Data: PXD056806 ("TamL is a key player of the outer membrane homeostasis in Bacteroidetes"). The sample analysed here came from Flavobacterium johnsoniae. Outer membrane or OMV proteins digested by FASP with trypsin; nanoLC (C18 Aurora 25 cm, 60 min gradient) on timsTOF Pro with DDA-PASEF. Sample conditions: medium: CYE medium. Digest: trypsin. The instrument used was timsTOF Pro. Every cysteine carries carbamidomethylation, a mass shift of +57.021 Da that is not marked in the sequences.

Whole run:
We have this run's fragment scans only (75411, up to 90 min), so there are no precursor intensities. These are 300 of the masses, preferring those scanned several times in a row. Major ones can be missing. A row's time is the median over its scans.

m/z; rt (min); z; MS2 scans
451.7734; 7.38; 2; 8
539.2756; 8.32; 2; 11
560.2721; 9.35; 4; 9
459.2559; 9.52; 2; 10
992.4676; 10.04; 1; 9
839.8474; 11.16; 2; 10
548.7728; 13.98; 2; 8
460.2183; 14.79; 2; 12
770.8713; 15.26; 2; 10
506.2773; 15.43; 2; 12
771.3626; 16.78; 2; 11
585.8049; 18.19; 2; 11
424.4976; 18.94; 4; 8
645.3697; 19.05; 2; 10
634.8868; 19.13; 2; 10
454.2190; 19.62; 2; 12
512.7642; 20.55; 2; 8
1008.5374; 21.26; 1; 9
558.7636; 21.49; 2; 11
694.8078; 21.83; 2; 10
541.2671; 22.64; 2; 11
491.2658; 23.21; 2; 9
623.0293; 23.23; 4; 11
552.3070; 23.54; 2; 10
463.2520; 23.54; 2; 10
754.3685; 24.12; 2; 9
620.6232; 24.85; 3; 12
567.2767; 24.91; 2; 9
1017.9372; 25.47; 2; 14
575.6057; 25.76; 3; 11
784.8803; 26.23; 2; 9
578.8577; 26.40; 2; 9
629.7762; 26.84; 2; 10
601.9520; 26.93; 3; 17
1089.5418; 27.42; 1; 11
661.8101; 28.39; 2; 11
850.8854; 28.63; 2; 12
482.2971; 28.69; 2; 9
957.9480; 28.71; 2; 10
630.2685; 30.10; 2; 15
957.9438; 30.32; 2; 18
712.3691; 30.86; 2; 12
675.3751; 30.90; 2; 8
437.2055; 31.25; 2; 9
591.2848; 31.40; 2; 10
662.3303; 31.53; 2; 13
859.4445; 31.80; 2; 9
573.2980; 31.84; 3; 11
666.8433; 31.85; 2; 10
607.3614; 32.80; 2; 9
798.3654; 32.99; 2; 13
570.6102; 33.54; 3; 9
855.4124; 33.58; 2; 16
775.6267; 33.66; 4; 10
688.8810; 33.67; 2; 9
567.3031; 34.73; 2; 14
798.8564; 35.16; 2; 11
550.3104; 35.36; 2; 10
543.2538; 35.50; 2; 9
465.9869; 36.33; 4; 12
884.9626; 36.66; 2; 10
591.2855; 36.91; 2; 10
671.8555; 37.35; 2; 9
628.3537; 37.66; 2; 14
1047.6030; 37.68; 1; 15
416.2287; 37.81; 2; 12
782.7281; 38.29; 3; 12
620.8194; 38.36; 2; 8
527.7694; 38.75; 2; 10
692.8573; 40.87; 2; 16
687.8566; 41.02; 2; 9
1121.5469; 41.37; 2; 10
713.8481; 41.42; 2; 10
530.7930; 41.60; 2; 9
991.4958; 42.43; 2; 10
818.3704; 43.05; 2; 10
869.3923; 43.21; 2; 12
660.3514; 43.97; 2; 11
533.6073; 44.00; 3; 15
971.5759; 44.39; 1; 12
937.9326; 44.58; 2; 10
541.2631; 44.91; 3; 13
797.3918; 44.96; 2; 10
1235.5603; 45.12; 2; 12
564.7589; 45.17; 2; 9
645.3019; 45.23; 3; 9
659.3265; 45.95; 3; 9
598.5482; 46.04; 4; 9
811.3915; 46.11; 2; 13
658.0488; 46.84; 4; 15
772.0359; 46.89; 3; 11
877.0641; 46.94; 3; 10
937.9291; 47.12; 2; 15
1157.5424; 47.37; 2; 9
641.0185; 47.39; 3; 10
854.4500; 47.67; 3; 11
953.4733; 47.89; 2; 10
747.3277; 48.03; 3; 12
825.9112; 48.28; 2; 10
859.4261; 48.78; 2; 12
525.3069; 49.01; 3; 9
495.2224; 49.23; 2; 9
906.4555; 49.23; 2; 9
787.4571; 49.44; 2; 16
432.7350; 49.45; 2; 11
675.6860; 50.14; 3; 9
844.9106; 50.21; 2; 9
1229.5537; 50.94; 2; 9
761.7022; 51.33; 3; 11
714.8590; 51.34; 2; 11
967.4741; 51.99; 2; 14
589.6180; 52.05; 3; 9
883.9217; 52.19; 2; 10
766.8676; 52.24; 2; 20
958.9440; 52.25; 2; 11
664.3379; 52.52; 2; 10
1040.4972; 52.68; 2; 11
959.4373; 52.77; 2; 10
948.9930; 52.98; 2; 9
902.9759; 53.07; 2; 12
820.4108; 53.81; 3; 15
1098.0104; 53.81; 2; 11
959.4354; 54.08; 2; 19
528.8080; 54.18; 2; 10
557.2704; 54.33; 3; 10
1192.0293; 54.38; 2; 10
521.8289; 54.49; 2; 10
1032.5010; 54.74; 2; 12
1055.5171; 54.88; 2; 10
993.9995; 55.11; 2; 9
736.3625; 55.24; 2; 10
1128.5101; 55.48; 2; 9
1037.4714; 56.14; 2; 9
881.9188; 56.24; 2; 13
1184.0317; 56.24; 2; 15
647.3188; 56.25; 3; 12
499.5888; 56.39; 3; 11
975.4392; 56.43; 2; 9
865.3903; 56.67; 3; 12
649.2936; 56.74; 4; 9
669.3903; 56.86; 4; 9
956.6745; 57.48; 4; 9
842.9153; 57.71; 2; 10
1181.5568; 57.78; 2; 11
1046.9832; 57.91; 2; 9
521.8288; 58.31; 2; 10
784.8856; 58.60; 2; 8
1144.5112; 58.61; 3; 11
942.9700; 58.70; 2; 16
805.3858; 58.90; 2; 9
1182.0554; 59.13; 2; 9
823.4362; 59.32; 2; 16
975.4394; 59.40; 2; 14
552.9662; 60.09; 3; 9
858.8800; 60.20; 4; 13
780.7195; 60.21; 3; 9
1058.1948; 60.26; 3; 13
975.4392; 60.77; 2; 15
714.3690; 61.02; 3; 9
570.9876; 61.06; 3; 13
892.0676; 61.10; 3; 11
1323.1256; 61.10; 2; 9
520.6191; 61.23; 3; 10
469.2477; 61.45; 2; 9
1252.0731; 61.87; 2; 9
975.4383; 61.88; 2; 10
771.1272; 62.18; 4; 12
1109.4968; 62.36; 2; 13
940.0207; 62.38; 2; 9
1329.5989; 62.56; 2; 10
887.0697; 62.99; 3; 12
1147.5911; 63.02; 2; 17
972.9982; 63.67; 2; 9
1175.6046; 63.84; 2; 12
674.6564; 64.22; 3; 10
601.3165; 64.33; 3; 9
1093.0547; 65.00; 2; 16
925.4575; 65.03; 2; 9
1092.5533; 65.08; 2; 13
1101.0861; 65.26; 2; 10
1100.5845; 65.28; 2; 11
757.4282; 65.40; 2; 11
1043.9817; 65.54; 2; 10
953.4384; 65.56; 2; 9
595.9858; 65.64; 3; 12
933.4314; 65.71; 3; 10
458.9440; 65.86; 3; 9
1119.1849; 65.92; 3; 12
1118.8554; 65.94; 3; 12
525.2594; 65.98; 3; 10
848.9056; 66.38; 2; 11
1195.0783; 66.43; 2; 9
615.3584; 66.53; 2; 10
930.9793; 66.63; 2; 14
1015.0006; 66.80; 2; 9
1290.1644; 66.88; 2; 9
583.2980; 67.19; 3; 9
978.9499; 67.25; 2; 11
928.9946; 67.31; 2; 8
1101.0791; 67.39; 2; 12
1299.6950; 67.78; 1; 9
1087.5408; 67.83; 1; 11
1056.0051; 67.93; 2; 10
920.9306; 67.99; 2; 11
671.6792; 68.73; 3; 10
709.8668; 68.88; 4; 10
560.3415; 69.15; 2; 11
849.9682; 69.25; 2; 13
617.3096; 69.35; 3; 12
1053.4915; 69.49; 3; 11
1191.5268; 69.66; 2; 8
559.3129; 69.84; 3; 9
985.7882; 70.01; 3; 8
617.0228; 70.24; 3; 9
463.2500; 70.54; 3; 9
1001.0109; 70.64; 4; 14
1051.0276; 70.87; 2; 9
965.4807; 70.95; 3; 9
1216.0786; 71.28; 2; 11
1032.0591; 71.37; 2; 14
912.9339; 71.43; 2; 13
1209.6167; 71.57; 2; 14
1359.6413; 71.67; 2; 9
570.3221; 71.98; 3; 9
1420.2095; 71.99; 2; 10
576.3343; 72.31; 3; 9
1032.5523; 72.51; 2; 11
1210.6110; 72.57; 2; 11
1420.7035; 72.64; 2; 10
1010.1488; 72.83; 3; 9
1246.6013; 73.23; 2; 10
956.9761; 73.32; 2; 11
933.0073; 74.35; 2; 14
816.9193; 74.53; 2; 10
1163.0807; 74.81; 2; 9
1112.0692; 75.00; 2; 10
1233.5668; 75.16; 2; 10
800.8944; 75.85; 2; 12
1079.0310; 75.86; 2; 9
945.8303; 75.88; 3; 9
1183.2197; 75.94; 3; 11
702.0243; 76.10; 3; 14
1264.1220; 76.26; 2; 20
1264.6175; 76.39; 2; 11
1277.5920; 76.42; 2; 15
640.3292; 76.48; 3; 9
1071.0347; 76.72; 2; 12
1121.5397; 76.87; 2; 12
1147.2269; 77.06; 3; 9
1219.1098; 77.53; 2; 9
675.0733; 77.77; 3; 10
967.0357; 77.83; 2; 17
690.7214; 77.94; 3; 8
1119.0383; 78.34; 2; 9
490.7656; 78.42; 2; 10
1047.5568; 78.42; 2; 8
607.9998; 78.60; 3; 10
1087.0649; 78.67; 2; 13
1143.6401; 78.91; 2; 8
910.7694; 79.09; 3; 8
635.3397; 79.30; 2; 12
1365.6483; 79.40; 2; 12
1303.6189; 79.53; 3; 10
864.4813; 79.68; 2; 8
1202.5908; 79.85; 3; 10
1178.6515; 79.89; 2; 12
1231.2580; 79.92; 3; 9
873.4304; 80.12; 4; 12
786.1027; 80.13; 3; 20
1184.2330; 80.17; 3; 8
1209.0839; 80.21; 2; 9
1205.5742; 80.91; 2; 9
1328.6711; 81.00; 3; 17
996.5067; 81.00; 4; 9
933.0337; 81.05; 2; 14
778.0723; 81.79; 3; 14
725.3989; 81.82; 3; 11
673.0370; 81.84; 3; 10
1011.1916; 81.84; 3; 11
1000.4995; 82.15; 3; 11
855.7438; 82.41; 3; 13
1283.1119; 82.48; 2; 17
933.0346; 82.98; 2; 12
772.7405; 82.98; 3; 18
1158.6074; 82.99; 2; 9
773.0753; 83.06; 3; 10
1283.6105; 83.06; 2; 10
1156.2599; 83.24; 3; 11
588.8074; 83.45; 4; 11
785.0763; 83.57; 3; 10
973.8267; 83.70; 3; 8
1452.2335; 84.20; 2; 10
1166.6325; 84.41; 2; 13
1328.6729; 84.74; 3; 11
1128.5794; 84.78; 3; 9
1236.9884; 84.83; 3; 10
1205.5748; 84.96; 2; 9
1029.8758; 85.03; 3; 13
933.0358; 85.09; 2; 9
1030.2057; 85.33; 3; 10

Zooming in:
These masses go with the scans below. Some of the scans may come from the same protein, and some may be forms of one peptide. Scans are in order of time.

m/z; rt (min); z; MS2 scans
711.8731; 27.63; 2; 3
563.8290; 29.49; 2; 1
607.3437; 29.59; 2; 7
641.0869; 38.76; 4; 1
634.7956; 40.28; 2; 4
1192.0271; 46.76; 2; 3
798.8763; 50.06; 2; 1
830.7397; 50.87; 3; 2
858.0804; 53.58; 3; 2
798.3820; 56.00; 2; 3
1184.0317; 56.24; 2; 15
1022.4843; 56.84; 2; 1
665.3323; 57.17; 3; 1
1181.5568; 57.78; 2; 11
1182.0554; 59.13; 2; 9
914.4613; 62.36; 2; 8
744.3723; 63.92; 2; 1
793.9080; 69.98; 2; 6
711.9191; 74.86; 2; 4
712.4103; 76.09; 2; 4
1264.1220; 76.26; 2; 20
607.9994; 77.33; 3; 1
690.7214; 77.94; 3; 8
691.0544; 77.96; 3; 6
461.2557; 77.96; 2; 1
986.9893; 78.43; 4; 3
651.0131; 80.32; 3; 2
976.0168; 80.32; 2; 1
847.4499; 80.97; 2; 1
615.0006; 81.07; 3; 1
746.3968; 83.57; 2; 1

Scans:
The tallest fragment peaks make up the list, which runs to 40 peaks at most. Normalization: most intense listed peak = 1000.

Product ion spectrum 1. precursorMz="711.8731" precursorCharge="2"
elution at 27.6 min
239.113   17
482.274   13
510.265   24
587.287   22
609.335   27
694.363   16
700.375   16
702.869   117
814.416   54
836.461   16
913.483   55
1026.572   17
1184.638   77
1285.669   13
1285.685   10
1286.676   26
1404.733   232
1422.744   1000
Peak identities: [(239.11, "b2"), (482.27, "a5"), (510.27, "b5"), (587.29, "y6"), (609.34, "b6"), (700.38, "y7"), (702.87, "precursor-18^2"), (814.42, "y8"), (836.46, "b8"), (913.48, "y9"), (1026.57, "y10"), (1184.64, "y12"), (1285.69, "y13"), (1422.74, "precursor")]
What it could be:
1) HTSALVNINGSPGR (confidence 99%)

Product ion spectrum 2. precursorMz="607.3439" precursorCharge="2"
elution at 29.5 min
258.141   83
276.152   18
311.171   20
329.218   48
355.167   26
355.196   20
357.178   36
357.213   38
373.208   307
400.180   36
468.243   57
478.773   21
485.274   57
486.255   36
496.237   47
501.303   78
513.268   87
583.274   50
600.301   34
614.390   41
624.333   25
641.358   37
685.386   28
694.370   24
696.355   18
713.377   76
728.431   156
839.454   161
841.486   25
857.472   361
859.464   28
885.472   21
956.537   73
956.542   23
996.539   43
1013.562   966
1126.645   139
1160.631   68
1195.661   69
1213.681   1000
Peak identities: [(258.14, "b3"), (276.15, "y2"), (329.22, "a4"), (355.20, "y3-18"), (357.18, "internal ENL"), (357.21, "b4"), (373.21, "y3"), (400.18, "internal GVEN"), (468.24, "b5-18"), (478.77, "y8^2"), (485.27, "internal ENLK"), (486.26, "b5"), (501.30, "y4"), (583.27, "b6-17"), (600.30, "b6"), (614.39, "y5"), (685.39, "a7"), (696.36, "b7-17"), (713.38, "b7"), (728.43, "y6"), (839.45, "y7-18"), (841.49, "b8"), (857.47, "y7"), (956.54, "y8"), (996.54, "y9-17"), (1013.56, "y9"), (1126.65, "y10"), (1213.68, "precursor")]
What it could be:
1) SIGVENLKPEK (confidence 99%)

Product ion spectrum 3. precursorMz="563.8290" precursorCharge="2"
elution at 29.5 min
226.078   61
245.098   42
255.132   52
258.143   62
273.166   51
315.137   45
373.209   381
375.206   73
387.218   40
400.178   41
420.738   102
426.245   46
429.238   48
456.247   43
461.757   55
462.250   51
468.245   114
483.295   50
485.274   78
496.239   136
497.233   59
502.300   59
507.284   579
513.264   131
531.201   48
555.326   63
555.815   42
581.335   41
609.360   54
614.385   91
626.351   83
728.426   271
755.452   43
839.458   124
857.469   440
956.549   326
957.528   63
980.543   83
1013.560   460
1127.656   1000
Compared with scan 2, this peptide measures about 87.03 Da lighter. The peaks in common include scan 2's y3, y5, y6, y7, y8 and y9. Moved by the same mass: scan 2's b6 to 513.26 (b5 here), b7 to 626.35 (b6 here).
Peak identities: [(258.14, "y2-18"), (373.21, "y3"), (400.18, "internal GVEN"), (426.25, "b8^2"), (429.24, "y7^2"), (456.25, "internal VENL"), (483.30, "y4-18"), (485.27, "a5"), (496.24, "b5-17"), (507.28, "y9^2"), (513.26, "b5"), (614.39, "y5"), (626.35, "b6"), (728.43, "y6"), (839.46, "y7-18"), (857.47, "y7"), (956.55, "y8"), (980.54, "b9"), (1013.56, "y9")]
What it could be:
1) IGVENLKPEK (confidence 99%)

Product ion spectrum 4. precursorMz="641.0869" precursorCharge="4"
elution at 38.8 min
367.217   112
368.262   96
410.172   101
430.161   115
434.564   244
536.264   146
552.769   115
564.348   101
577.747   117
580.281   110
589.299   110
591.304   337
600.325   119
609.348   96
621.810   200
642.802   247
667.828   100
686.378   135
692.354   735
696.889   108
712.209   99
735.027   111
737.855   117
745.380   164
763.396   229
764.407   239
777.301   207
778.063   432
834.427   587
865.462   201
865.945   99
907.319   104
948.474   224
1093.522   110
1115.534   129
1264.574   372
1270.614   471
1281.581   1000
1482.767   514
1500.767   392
Peak identities: [(591.30, "y5"), (692.35, "y6"), (745.38, "y7-18"), (763.40, "y7"), (834.43, "y8"), (865.46, "y16^2"), (948.47, "y9"), (1482.77, "b14-18"), (1500.77, "b14")]
What it could be:
1) IVLSGQYARPTDAQINAATSQTQK (confidence 90%)

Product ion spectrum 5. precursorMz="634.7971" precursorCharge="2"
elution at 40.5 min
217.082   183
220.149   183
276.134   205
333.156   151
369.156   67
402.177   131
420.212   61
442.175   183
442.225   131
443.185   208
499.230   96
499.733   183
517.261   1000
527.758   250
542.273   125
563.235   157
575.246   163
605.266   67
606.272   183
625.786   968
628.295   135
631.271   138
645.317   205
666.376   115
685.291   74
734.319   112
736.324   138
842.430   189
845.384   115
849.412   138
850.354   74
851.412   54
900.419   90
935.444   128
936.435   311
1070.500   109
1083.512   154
Peak identities: [(276.13, "internal FQ"), (333.16, "b3"), (402.18, "b4-18"), (420.21, "y4"), (517.26, "y5"), (606.27, "b6-18"), (625.79, "precursor-18^2"), (628.30, "y6-17"), (645.32, "y6"), (734.32, "b7-18"), (849.41, "y8"), (936.44, "b9"), (1083.51, "y10")]
What it could be:
1) QGFSGFQPSDAK (confidence 99%)

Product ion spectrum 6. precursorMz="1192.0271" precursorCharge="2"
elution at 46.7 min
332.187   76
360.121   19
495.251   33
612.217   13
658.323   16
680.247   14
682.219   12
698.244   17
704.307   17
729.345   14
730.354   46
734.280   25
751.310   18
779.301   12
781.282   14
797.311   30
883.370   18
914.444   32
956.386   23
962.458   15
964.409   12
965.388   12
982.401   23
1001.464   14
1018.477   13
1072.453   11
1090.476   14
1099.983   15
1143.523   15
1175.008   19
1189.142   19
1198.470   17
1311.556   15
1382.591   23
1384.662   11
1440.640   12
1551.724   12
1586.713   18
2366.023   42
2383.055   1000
Peak identities: [(332.19, "y3"), (495.25, "y4"), (658.32, "y5"), (680.25, "b6-18"), (698.24, "b6"), (729.35, "y6"), (779.30, "b7-18"), (797.31, "b7"), (914.44, "y8"), (982.40, "b9"), (1001.46, "y9"), (1198.47, "b11"), (1311.56, "b12"), (1382.59, "b13"), (1384.66, "y13-17"), (2383.06, "precursor")]
What it could be:
1) SDYNMSVGQSELASGQAYYNAK (confidence 85%)
2) ADYNM[Oxidation]SVGQSELASGQAYYNAK (confidence 5%)

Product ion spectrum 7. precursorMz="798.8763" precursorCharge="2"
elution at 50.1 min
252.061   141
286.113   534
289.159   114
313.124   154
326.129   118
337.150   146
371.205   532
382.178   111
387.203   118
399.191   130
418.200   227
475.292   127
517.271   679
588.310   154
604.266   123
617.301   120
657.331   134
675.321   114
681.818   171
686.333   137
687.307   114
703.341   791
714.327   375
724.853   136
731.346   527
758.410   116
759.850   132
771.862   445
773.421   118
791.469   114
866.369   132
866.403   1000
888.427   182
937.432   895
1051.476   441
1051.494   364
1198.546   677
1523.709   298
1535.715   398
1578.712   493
Peak identities: [(286.11, "b3"), (289.16, "y2"), (371.21, "a4"), (382.18, "b4-17"), (399.19, "b4"), (418.20, "y3"), (517.27, "y4"), (588.31, "y5"), (703.34, "y6"), (714.33, "b7-17"), (731.35, "b7"), (866.40, "y7"), (937.43, "y8"), (1051.48, "y9"), (1198.55, "y10")]
What it could be:
1) NNGIFNAYN[Deamidated]AVENR (confidence 99%)

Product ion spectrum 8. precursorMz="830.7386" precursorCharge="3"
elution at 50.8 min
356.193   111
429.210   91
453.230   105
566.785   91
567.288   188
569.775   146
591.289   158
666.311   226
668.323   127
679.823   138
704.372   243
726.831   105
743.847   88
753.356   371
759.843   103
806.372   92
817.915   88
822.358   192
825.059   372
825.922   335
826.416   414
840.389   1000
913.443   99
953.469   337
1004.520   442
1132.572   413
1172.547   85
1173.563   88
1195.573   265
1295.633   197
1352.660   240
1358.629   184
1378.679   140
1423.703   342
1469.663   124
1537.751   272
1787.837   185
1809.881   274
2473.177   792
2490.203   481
Peak identities: [(356.19, "internal GANL"), (453.23, "b9^2"), (566.79, "b11^2"), (569.78, "y11^2"), (591.29, "b5"), (666.31, "y6"), (668.32, "b13-17^2"), (679.82, "y13^2"), (704.37, "b6"), (743.85, "y14^2"), (753.36, "y7"), (822.36, "y8-18"), (825.06, "precursor-17^3"), (825.92, "b16^2"), (826.42, "b16^2 iso1"), (840.39, "y8"), (953.47, "y9"), (1004.52, "b10"), (1132.57, "b11"), (1172.55, "b23^2"), (1195.57, "y12"), (1295.63, "b12"), (1352.66, "b13"), (1358.63, "y13"), (1423.70, "b14"), (1469.66, "y14-17"), (1537.75, "b15"), (2490.20, "precursor")]
What it could be:
1) KNANYISGGVQYGANLSSGSNNFK (confidence 99%)

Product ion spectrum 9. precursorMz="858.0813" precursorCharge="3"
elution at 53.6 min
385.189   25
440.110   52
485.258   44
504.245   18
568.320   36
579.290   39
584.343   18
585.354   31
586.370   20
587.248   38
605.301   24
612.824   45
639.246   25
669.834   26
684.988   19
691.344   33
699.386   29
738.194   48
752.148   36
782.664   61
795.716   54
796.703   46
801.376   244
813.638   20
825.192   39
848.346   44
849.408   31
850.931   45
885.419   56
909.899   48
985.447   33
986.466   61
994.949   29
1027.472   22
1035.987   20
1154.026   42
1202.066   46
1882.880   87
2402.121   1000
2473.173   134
Peak identities: [(584.34, "y5"), (699.39, "y6"), (801.38, "y23^3"), (849.41, "y16^2"), (985.45, "y19^2"), (994.95, "b20^2"), (1027.47, "y20-17^2"), (1035.99, "y20^2"), (1882.88, "y18"), (2402.12, "y23"), (2473.17, "y24")]
What it could be:
1) VAPSFTSNATSTADATDHVDPAQLR (confidence 90%)

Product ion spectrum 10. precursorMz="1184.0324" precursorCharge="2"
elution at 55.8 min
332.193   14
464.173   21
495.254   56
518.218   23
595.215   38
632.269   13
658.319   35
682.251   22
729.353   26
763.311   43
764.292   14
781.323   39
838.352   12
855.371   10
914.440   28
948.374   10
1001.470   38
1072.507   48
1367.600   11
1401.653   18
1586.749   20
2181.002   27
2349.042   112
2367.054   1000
Peak identities: [(332.19, "y3"), (464.17, "b4"), (495.25, "y4"), (595.22, "b5"), (658.32, "y5"), (682.25, "b6"), (729.35, "y6"), (763.31, "b7-18"), (764.29, "b7-17"), (781.32, "b7"), (838.35, "b8"), (914.44, "y8"), (948.37, "b9-18"), (1001.47, "y9"), (1072.51, "y10"), (1401.65, "y13"), (1586.75, "y15"), (2181.00, "y20"), (2367.05, "precursor")]
What it could be:
1) ADYNMSVGQSELASGQAYYNAK (confidence 99%)

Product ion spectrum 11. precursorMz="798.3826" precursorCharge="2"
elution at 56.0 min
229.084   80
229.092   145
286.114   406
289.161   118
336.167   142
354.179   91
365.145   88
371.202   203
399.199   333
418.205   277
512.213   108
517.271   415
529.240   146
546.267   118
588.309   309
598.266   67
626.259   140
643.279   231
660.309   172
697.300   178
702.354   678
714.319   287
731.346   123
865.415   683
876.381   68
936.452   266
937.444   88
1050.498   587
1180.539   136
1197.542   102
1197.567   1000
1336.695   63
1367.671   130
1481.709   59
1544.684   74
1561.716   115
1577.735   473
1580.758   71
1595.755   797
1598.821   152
Compared with scan 7, this peptide measures about 0.99 Da lighter. Shared peaks include scan 7's b3, b4, b7, y2, y3, y4 and y5. Moved by the same mass: scan 7's y6 to 702.35, y7 to 865.42, y8 to 936.45, y9 to 1050.50, y10 to 1197.57.
Peak identities: [(229.09, "b2"), (286.11, "b3"), (289.16, "y2"), (371.20, "a4"), (399.20, "b4"), (418.21, "y3"), (517.27, "y4"), (529.24, "b5-17"), (546.27, "b5"), (588.31, "y5"), (643.28, "b6-17"), (660.31, "b6"), (702.35, "y6"), (714.32, "b7-17"), (731.35, "b7"), (865.42, "y7"), (936.45, "y8"), (1050.50, "y9"), (1180.54, "y10-17"), (1197.57, "y10"), (1367.67, "y12"), (1481.71, "y13"), (1595.76, "precursor")]
What it could be:
1) NNGIFNAYNAVENR (confidence 99%)

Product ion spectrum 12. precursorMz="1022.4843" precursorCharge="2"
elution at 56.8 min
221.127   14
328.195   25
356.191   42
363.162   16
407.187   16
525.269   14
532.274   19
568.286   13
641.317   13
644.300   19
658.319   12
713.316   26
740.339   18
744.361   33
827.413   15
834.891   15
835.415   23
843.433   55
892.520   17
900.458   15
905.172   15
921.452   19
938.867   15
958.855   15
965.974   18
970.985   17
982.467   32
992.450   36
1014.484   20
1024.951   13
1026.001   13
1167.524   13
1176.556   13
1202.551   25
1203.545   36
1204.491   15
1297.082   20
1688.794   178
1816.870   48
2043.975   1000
Peak identities: [(328.20, "a4"), (356.19, "b4"), (744.36, "b7"), (843.43, "b8"), (900.46, "b9"), (1688.79, "y15"), (1816.87, "y17"), (2043.98, "precursor")]
What it could be:
1) INGAPYQVGYFTNDSQAAK (confidence 70%)

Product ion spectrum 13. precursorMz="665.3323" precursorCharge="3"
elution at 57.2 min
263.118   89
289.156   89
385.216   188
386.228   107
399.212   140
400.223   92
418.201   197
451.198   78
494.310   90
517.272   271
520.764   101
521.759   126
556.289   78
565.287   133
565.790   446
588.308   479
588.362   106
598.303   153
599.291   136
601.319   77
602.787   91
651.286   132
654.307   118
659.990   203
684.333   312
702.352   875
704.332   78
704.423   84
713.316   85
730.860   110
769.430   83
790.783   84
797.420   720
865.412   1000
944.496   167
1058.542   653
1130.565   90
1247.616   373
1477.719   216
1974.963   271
Relative to scan 7, this peptide measures about 397.24 Da heavier. Shared peaks include scan 7's y2, y3, y4 and y5.
Peak identities: [(289.16, "y2"), (399.21, "b8^2"), (418.20, "y3"), (517.27, "y4"), (520.76, "b10-18^2"), (556.29, "b11-18^2"), (565.29, "b11^2"), (588.31, "y5"), (599.29, "y10^2"), (684.33, "b7"), (702.35, "y6"), (730.86, "b14-17^2"), (769.43, "a8"), (797.42, "b8"), (865.41, "y7"), (944.50, "b9"), (1058.54, "b10"), (1477.72, "b14")]
What it could be:
1) AGIRNN[Deamidated]GIFNAYNAVENR (confidence 80%)
2) AGIRN[Deamidated]NGIFNAYNAVENR (confidence 20%)

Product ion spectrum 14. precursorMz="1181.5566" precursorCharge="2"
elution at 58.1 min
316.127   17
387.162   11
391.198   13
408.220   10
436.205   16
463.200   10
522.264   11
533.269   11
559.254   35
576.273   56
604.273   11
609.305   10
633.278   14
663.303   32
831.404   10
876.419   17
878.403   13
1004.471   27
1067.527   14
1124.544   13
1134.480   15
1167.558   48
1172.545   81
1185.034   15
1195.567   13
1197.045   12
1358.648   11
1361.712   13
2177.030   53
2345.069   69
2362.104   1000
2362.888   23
Relative to scan 8, this peptide measures about 128.10 Da lighter. Shared peaks include scan 8's y12 and y13. Shifted by that mass: that scan's b5 to 463.20 (b4 here), b6 to 576.27 (b5 here), b10 to 876.42 (b9 here), b11 to 1004.47 (b10 here), b12 to 1167.56 (b11 here).
Peak identities: [(316.13, "internal SNN"), (391.20, "y3-17"), (408.22, "y3"), (463.20, "b4"), (522.26, "y4"), (559.25, "b5-17"), (576.27, "b5"), (609.31, "y5"), (663.30, "b6"), (876.42, "b9"), (1004.47, "b10"), (1067.53, "y10"), (1124.54, "y22^2"), (1167.56, "b11"), (1172.55, "precursor-18^2"), (1195.57, "y12"), (1358.65, "y13"), (2177.03, "y21"), (2362.10, "precursor")]
What it could be:
1) NANYISGGVQYGANLSSGSNNFK (confidence 99%)

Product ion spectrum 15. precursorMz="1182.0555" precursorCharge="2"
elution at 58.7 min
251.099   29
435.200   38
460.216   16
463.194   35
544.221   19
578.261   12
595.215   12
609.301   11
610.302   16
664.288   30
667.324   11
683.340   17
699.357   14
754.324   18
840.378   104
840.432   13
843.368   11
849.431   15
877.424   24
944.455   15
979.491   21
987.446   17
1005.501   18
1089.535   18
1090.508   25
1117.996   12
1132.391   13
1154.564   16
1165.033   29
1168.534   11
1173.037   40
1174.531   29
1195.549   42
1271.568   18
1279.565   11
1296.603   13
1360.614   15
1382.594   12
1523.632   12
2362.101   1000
Peak identities: [(435.20, "a4"), (463.19, "b4"), (609.30, "y5"), (610.30, "y5 iso1"), (840.38, "y8"), (987.45, "b10-17"), (1173.04, "precursor-17^2"), (1195.55, "y12"), (2362.10, "precursor")]
What it could be:
1) NANYISGGVQYGANLSSGSNNFK picked at isotope +1 (confidence 20%)
2) NANYISGGVQ[Deamidated]YGANLSSGSNNFK (confidence 10%)
3) N[Deamidated]ANYISGGVQYGANLSSGSNNFK (confidence 10%)
4) NAN[Deamidated]YISGGVQYGANLSSGSNNFK (confidence 5%)

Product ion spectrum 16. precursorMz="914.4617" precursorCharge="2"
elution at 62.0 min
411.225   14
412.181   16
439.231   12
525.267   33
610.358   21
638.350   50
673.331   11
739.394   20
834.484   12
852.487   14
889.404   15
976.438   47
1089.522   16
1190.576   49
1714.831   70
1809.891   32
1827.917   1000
Peak identities: [(411.23, "b4"), (412.18, "internal PEAN"), (439.23, "y3"), (525.27, "b5"), (610.36, "a6"), (638.35, "b6"), (673.33, "y5"), (739.39, "b7"), (852.49, "b8"), (889.40, "y7"), (976.44, "y8"), (1089.52, "y9"), (1190.58, "y10"), (1714.83, "y15"), (1827.92, "precursor")]
What it could be:
1) IPEANITISTDAYYTR (confidence 99%)

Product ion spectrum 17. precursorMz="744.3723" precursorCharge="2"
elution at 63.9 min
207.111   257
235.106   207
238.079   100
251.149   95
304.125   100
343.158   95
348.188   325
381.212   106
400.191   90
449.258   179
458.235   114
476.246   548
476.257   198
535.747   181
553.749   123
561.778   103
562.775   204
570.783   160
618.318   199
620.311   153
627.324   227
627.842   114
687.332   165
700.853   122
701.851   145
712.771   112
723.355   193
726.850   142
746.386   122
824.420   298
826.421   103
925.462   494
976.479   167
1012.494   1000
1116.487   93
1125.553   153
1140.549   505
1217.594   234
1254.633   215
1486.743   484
Peak identities: [(207.11, "a2"), (235.11, "b2"), (343.16, "internal NLD"), (348.19, "b3"), (381.21, "y3"), (458.24, "b4-18"), (476.25, "b4"), (561.78, "y10-18^2"), (570.78, "y10^2"), (618.32, "y11-18^2"), (627.32, "y11^2"), (700.85, "y12^2"), (723.36, "y6"), (824.42, "y7"), (925.46, "y8"), (1012.49, "y9"), (1140.55, "y10")]
What it could be:
1) SFLQSTTNLDFSK (confidence 99%)

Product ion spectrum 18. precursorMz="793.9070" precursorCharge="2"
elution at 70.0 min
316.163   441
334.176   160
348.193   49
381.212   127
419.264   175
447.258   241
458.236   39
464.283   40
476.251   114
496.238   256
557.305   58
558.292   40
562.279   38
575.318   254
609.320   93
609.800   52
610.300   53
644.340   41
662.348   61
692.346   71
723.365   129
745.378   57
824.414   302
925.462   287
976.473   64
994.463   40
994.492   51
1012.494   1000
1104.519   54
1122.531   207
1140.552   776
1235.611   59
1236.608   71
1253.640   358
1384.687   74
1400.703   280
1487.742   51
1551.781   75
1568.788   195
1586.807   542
Relative to scan 17, the neutral mass is about 99.07 Da heavier. Recurring here: that scan's y3, y6, y7, y8, y9 and y10. Shifted by that mass: that scan's b2 to 334.18 (b3 here), b3 to 447.26 (b4 here), b4 to 575.32 (b5 here).
Peak identities: [(316.16, "b3-18"), (334.18, "b3"), (348.19, "internal SFL"), (381.21, "y3"), (419.26, "a4"), (447.26, "b4"), (476.25, "internal SFLQ"), (496.24, "y4"), (557.31, "b5-18"), (558.29, "b5-17"), (575.32, "b5"), (609.32, "y5"), (644.34, "b6-18"), (662.35, "b6"), (692.35, "y12-17^2"), (723.37, "y6"), (824.41, "y7"), (925.46, "y8"), (994.49, "y9-18"), (1012.49, "y9"), (1122.53, "y10-18"), (1140.55, "y10"), (1236.61, "y11-17"), (1253.64, "y11"), (1400.70, "y12"), (1487.74, "y13"), (1586.81, "precursor")]
What it could be:
1) VSFLQSTTNLDFSK (confidence 99%)

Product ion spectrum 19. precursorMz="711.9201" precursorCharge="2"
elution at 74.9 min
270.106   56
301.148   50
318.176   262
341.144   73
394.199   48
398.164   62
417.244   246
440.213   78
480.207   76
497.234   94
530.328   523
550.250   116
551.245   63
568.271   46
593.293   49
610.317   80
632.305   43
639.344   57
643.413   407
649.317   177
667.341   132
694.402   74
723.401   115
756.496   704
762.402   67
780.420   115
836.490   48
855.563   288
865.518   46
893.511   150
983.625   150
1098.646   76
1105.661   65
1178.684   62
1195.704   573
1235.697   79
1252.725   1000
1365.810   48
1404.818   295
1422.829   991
Peak identities: [(270.11, "internal GPD"), (301.15, "y3-17"), (318.18, "y3"), (341.14, "internal PDQ"), (398.16, "internal GPDQ"), (417.24, "y4"), (440.21, "b5"), (530.33, "y5"), (551.25, "b6-17"), (568.27, "b6"), (639.34, "a7"), (643.41, "y6"), (667.34, "b7"), (756.50, "y7"), (780.42, "b8"), (855.56, "y8"), (865.52, "a9"), (893.51, "b9"), (983.63, "y9"), (1098.65, "y10"), (1105.66, "b11"), (1178.68, "y11-17"), (1195.70, "y11"), (1235.70, "y12-17"), (1252.73, "y12"), (1365.81, "y13"), (1422.83, "precursor")]
What it could be:
1) GLGPDQVLILVNGK (confidence 99%)

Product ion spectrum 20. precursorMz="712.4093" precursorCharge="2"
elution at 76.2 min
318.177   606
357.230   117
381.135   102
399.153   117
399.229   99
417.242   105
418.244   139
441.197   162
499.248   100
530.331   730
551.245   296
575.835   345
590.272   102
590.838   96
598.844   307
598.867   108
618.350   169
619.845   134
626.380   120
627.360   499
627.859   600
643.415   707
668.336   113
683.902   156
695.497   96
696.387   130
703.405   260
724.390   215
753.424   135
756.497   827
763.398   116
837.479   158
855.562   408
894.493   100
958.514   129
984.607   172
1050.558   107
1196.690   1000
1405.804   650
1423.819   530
Compared with scan 19, the neutral mass is about 0.98 Da heavier. Shared peaks include that scan's y3, y4, y5, y6, y7 and y8. Shifted by that mass: that scan's b9 to 894.49, y9 to 984.61, y11 to 1196.69.
Peak identities: [(318.18, "y3"), (399.15, "internal GPDQ[Deamidated]"), (417.24, "y4"), (441.20, "internal PDQ[Deamidated]V"), (530.33, "y5"), (551.25, "b6-18"), (598.84, "y11^2"), (618.35, "y12-18^2"), (626.38, "y6-17"), (627.36, "y12^2"), (627.86, "y12^2 iso1"), (643.42, "y6"), (683.90, "y13^2"), (703.41, "precursor-18^2"), (756.50, "y7"), (763.40, "b8-18"), (855.56, "y8"), (894.49, "b9"), (984.61, "y9"), (1196.69, "y11"), (1423.82, "precursor")]
What it could be:
1) GLGPDQ[Deamidated]VLILVNGK (confidence 98%)

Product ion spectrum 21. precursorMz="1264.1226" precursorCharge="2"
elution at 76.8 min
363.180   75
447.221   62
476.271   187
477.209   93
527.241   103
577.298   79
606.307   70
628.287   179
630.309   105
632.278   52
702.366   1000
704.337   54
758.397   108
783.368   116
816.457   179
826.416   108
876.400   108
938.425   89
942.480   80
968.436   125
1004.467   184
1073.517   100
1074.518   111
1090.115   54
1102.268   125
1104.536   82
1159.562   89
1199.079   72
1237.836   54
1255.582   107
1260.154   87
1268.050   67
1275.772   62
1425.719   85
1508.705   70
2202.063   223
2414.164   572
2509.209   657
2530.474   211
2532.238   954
Peak identities: [(363.18, "y3"), (476.27, "y4"), (527.24, "b6"), (628.29, "b7"), (702.37, "y6"), (704.34, "y12-17^2"), (826.42, "y14^2"), (876.40, "b9"), (1004.47, "b10"), (1199.08, "y22-17^2"), (1508.71, "b14"), (2202.06, "y20"), (2414.16, "y22")]
What it could be:
1) LPN[Deamidated]GSGTFTQVYQNGFLPEIESK (confidence 85%)

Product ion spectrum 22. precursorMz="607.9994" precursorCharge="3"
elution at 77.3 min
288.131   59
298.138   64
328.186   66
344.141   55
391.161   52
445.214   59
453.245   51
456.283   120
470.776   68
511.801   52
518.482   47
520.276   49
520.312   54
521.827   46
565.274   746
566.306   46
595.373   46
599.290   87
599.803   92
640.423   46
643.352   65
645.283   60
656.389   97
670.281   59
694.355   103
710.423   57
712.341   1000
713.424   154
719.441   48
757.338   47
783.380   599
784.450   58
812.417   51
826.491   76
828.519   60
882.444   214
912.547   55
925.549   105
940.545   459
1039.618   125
Peak identities: [(328.19, "internal LDV"), (391.16, "internal FGGE"), (456.28, "b4"), (470.78, "b9^2"), (511.80, "b10-17^2"), (520.31, "b10^2"), (565.27, "y5"), (656.39, "b6"), (712.34, "y6"), (713.42, "b7"), (783.38, "y7"), (826.49, "b8"), (882.44, "y8"), (912.55, "a9"), (940.55, "b9"), (1039.62, "b10")]
What it could be:
1) KLDVLSGLNVAFGGEFR (confidence 99%)

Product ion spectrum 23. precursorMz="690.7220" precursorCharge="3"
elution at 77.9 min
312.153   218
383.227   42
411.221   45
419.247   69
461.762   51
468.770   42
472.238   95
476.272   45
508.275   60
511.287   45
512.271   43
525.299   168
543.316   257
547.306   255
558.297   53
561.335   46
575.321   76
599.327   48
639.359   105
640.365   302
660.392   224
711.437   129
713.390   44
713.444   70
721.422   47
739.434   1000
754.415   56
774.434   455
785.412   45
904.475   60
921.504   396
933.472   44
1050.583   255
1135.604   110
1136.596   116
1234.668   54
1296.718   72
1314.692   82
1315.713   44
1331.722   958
Peak identities: [(312.15, "internal DVP"), (411.22, "internal DVPV"), (476.27, "y4"), (508.28, "internal PVPVD"), (525.30, "b5-18"), (543.32, "b5"), (547.31, "y5"), (640.37, "b6"), (660.39, "y6"), (711.44, "a7"), (721.42, "b7-18"), (739.43, "b7"), (774.43, "y7"), (904.48, "y8-17"), (921.50, "y8"), (1050.58, "b10"), (1135.60, "y10"), (1234.67, "y11"), (1296.72, "b12"), (1314.69, "y12-17"), (1331.72, "y12")]
What it could be:
1) VKTDVPVPVDVFNIADITK (confidence 99%)

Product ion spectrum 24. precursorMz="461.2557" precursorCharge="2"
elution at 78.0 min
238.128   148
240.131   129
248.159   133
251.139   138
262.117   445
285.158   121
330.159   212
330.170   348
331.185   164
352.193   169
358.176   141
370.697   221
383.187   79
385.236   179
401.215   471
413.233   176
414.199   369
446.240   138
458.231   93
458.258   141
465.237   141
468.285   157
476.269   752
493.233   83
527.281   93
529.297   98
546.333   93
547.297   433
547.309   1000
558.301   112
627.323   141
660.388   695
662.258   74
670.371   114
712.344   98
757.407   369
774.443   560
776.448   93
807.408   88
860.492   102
Compared with scan 23, the neutral mass is about 1148.65 Da lighter. The peaks in common include that scan's y4, y5, y6 and y7.
Peak identities: [(248.16, "y2"), (262.12, "b2"), (358.18, "b3-17"), (414.20, "internal NIAD"), (446.24, "b4"), (458.26, "y4-18"), (476.27, "y4"), (529.30, "y5-18"), (547.31, "y5"), (660.39, "y6"), (757.41, "y7-17"), (774.44, "y7")]
What it could be:
1) FNIADITK (confidence 99%)

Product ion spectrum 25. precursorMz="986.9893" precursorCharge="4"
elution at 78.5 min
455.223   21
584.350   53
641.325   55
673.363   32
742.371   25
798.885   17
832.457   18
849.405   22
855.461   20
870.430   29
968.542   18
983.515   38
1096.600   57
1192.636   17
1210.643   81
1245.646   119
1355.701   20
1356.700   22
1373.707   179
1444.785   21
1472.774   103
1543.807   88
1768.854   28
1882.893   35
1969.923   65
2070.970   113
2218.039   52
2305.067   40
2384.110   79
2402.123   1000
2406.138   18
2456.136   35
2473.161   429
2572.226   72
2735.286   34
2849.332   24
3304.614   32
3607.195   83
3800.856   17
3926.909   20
Relative to scan 9, the neutral mass is about 1372.71 Da heavier. Shared peaks include that scan's y5, y16^2, y18, y23 and y24.
Peak identities: [(455.22, "b5"), (584.35, "y5"), (641.33, "b7"), (742.37, "b8"), (798.89, "y15^2"), (849.41, "y16^2"), (870.43, "b9"), (983.52, "b10"), (1096.60, "b11"), (1192.64, "b12-18"), (1210.64, "b12"), (1355.70, "b13-18"), (1356.70, "b13-18 iso1"), (1373.71, "b13"), (1444.79, "a14"), (1472.77, "b14"), (1543.81, "b15"), (1768.85, "y17"), (1882.89, "y18"), (1969.92, "y19"), (2070.97, "y20"), (2218.04, "y21"), (2305.07, "y22"), (2384.11, "y23-18"), (2402.12, "y23"), (2456.14, "y24-17"), (2473.16, "y24"), (2572.23, "y25"), (2735.29, "y26"), (2849.33, "y27"), (3304.61, "y31")]
What it could be:
1) GAPQTSVTQILNYVAPSFTSNATSTADATDHVDPAQLR (confidence 99%)

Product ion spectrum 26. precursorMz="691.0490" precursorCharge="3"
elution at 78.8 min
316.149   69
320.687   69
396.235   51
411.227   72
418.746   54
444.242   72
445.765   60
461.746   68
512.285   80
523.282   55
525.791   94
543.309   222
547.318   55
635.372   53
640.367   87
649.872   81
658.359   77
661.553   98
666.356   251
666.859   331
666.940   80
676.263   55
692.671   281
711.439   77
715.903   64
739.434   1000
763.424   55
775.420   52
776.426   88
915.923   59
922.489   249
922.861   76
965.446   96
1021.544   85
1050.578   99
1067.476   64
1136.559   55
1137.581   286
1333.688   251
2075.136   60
Relative to scan 23, the neutral mass is about 0.98 Da heavier. Shared peaks include scan 23's b5, b6, b7, b10 and y5. Shifted by that mass: that scan's y7 to 775.42, y8 to 922.49.
Peak identities: [(316.15, "internal TDV"), (320.69, "b6^2"), (418.75, "b8^2"), (444.24, "b4"), (461.75, "y8^2"), (525.79, "b10^2"), (543.31, "b5"), (547.32, "y5"), (640.37, "b6"), (666.86, "y12^2"), (711.44, "a7"), (739.43, "b7"), (775.42, "y7"), (922.49, "y8"), (1021.54, "y9"), (1050.58, "b10")]
What it could be:
1) VKTDVPVPVDVFN[Deamidated]IADITK (confidence 95%)

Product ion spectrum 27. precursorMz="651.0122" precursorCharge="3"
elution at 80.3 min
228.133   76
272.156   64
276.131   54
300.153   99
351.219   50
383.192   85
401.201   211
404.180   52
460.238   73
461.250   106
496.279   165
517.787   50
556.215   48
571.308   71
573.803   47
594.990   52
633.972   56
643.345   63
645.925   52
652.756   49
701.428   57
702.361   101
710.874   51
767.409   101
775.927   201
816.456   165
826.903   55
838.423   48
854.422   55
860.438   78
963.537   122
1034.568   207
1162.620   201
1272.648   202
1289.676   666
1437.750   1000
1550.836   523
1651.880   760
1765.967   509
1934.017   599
Peak identities: [(272.16, "a3"), (300.15, "b3"), (351.22, "y6^2"), (383.19, "b4-18"), (401.20, "b4"), (496.28, "b5-18"), (517.79, "y9^2"), (643.35, "b6-18"), (701.43, "y6"), (710.87, "y12-17^2"), (767.41, "y13-17^2"), (775.93, "y13^2"), (816.46, "y7"), (963.54, "y8"), (1034.57, "y9"), (1162.62, "y10"), (1272.65, "y11-18"), (1437.75, "y12"), (1550.84, "y13"), (1651.88, "y14")]
What it could be:
1) DALTLFQQAFDLKGVER (confidence 99%)

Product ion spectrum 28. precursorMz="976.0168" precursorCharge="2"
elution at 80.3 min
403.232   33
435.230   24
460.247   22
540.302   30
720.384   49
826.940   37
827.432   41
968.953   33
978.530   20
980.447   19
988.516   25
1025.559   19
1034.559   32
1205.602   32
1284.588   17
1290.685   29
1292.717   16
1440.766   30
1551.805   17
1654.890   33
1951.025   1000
Peak identities: [(403.23, "y3"), (460.25, "y4"), (988.52, "b9"), (1034.56, "y9"), (1290.69, "y11"), (1951.03, "precursor")]
What it could be:
1) DALTLFQQAFDLKGVER (confidence 90%)

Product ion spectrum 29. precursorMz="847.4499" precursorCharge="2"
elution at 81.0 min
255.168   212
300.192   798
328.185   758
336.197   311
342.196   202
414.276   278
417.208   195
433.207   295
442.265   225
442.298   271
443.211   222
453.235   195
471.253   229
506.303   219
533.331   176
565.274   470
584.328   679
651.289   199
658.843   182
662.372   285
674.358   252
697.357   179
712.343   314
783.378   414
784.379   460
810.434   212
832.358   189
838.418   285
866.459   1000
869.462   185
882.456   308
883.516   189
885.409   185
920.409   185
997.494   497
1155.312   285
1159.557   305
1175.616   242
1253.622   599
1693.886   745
Compared with scan 22, the neutral mass is about 128.09 Da lighter. The peaks in common include that scan's y5, y6, y7 and y8. Shifted by that mass: scan 22's b4 to 328.19 (b3 here).
Peak identities: [(300.19, "a3"), (328.19, "b3"), (433.21, "y8-17^2"), (565.27, "y5"), (712.34, "y6"), (783.38, "y7"), (882.46, "y8"), (1253.62, "y12"), (1693.89, "precursor")]
What it could be:
1) LDVLSGLNVAFGGEFR (confidence 90%)
Apparently also in the isolation window: SLVFSYMGFETSVVK, charge 2, m/z 847.43; its peaks: y5 533.33, y6 662.37, b6 697.36, y8 866.46

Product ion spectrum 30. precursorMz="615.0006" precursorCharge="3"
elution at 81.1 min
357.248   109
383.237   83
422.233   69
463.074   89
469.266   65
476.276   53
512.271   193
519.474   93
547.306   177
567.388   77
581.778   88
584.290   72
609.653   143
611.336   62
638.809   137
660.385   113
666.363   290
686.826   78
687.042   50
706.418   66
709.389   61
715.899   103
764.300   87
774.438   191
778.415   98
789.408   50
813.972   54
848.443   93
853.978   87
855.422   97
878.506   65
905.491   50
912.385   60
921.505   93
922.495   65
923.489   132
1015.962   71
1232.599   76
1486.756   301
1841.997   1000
Compared with scan 23, the neutral mass is about 227.16 Da lighter. The peaks in common include that scan's y4, y5, y6, y7 and y8. Moved by the same mass: that scan's b7 to 512.27 (b5 here).
Peak identities: [(476.28, "y4"), (512.27, "b5"), (547.31, "y5"), (660.39, "y6"), (666.36, "y12^2"), (715.90, "y13^2"), (774.44, "y7"), (813.97, "y15^2"), (921.51, "y8"), (922.50, "b9")]
What it could be:
1) TDVPVPVDVFNIADITK (confidence 99%)

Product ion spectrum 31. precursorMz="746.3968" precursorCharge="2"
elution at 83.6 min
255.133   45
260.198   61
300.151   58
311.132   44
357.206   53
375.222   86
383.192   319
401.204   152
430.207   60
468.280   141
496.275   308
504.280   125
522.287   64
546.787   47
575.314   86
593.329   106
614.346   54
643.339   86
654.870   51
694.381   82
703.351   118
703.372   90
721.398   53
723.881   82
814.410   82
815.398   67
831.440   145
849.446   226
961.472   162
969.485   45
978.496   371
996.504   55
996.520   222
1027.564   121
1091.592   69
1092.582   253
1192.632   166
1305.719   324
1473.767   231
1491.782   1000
Against scan 27, this peptide measures about 459.24 Da lighter. Recurring here: scan 27's b3 and b4. Shifted by that mass: scan 27's y10 to 703.37 (y6 here), y12 to 978.50 (y8 here), y13 to 1091.59 (y9 here), y14 to 1192.63 (y10 here).
Peak identities: [(260.20, "y2"), (300.15, "b3"), (383.19, "b4-18"), (401.20, "b4"), (496.28, "b5-18"), (504.28, "y4"), (575.31, "y5"), (643.34, "b6-18"), (703.37, "y6"), (814.41, "y7-17"), (831.44, "y7"), (961.47, "y8-17"), (978.50, "y8"), (1091.59, "y9"), (1192.63, "y10"), (1305.72, "y11"), (1491.78, "precursor")]
What it could be:
1) DALTLFQQAFD[Dehydrated]LK (confidence 50%)

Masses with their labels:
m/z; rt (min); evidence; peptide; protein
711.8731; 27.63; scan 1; HTSALVNINGSPGR; TonB-dependent receptor, plug (A5FJU2)
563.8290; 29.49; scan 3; IGVENLKPEK; TonB-dependent receptor, plug (A5FJU2)
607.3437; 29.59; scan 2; SIGVENLKPEK; TonB-dependent receptor, plug (A5FJU2)
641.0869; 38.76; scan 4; IVLSGQYARPTDAQINAATSQTQK; TonB-dependent receptor, plug (A5FJU2)
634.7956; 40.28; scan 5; QGFSGFQPSDAK; TonB-dependent receptor, plug (A5FJU2)
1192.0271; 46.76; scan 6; SDYNMSVGQSELASGQAYYNAK; -
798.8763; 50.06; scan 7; NNGIFNAYN[Deamidated]AVENR; TonB-dependent receptor, plug (A5FJU2)
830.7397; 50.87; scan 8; KNANYISGGVQYGANLSSGSNNFK; TonB-dependent receptor, plug (A5FJU2)
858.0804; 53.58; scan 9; VAPSFTSNATSTADATDHVDPAQLR; TonB-dependent receptor, plug (A5FJU2)
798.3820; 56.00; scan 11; NNGIFNAYNAVENR; TonB-dependent receptor, plug (A5FJU2)
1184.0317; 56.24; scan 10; ADYNMSVGQSELASGQAYYNAK; TonB-dependent receptor, plug (A5FJU2)
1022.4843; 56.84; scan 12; INGAPYQVGYFTNDSQAAK (uncertain); TonB-dependent receptor, plug (A5FJU2), if the peptide is right
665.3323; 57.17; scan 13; AGIRNN[Deamidated]GIFNAYNAVENR (site uncertain); TonB-dependent receptor, plug (A5FJU2)
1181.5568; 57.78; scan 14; NANYISGGVQYGANLSSGSNNFK; TonB-dependent receptor, plug (A5FJU2)
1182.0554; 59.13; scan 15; NANYISGGVQYGANLSSGSNNFK picked at isotope +1 (only a guess); TonB-dependent receptor, plug (A5FJU2), if the peptide is right
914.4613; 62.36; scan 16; IPEANITISTDAYYTR; TonB-dependent receptor, plug (A5FJU2)
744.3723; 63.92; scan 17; SFLQSTTNLDFSK; TonB-dependent receptor, plug (A5FJU2)
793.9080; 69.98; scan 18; VSFLQSTTNLDFSK; TonB-dependent receptor, plug (A5FJU2)
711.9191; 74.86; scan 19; GLGPDQVLILVNGK; TonB-dependent receptor, plug (A5FJU2)
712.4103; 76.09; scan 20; GLGPDQ[Deamidated]VLILVNGK; TonB-dependent receptor, plug (A5FJU2)
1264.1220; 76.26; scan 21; LPN[Deamidated]GSGTFTQVYQNGFLPEIESK; TonB-dependent receptor, plug (A5FJU2)
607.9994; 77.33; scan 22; KLDVLSGLNVAFGGEFR; TonB-dependent receptor, plug (A5FJU2)
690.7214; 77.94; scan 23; VKTDVPVPVDVFNIADITK; TonB-dependent receptor, plug (A5FJU2)
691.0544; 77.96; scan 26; VKTDVPVPVDVFN[Deamidated]IADITK; TonB-dependent receptor, plug (A5FJU2)
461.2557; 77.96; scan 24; FNIADITK; TonB-dependent receptor, plug (A5FJU2)
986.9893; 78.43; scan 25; GAPQTSVTQILNYVAPSFTSNATSTADATDHVDPAQLR; TonB-dependent receptor, plug (A5FJU2)
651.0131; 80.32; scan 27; DALTLFQQAFDLKGVER; TonB-dependent receptor, plug (A5FJU2)
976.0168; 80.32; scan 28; DALTLFQQAFDLKGVER; TonB-dependent receptor, plug (A5FJU2)
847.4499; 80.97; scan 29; LDVLSGLNVAFGGEFR; TonB-dependent receptor, plug (A5FJU2)
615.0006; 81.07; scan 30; TDVPVPVDVFNIADITK; TonB-dependent receptor, plug (A5FJU2)
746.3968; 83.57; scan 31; DALTLFQQAFD[Dehydrated]LK (uncertain); TonB-dependent receptor, plug (A5FJU2), if the peptide is right

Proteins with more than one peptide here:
- Scans 1, 2, 3, 4, 5, 7, 8, 9, 10, 11, 13, 14, 16, 17, 18, 19, 20, 21, 22, 23, 24, 25, 26, 27, 28, 29 and 30: 23 peptides of TonB-dependent receptor, plug (Fjoh_1490, A5FJU2). These scans cover residues 48-118, 121-134, 178-201, 241-258, 334-355, 383-405, 460-490, 539-550, 650-660, 672-687 and 692-732 of its 948 residues. Scans 12, 15 and 31 may belong here too.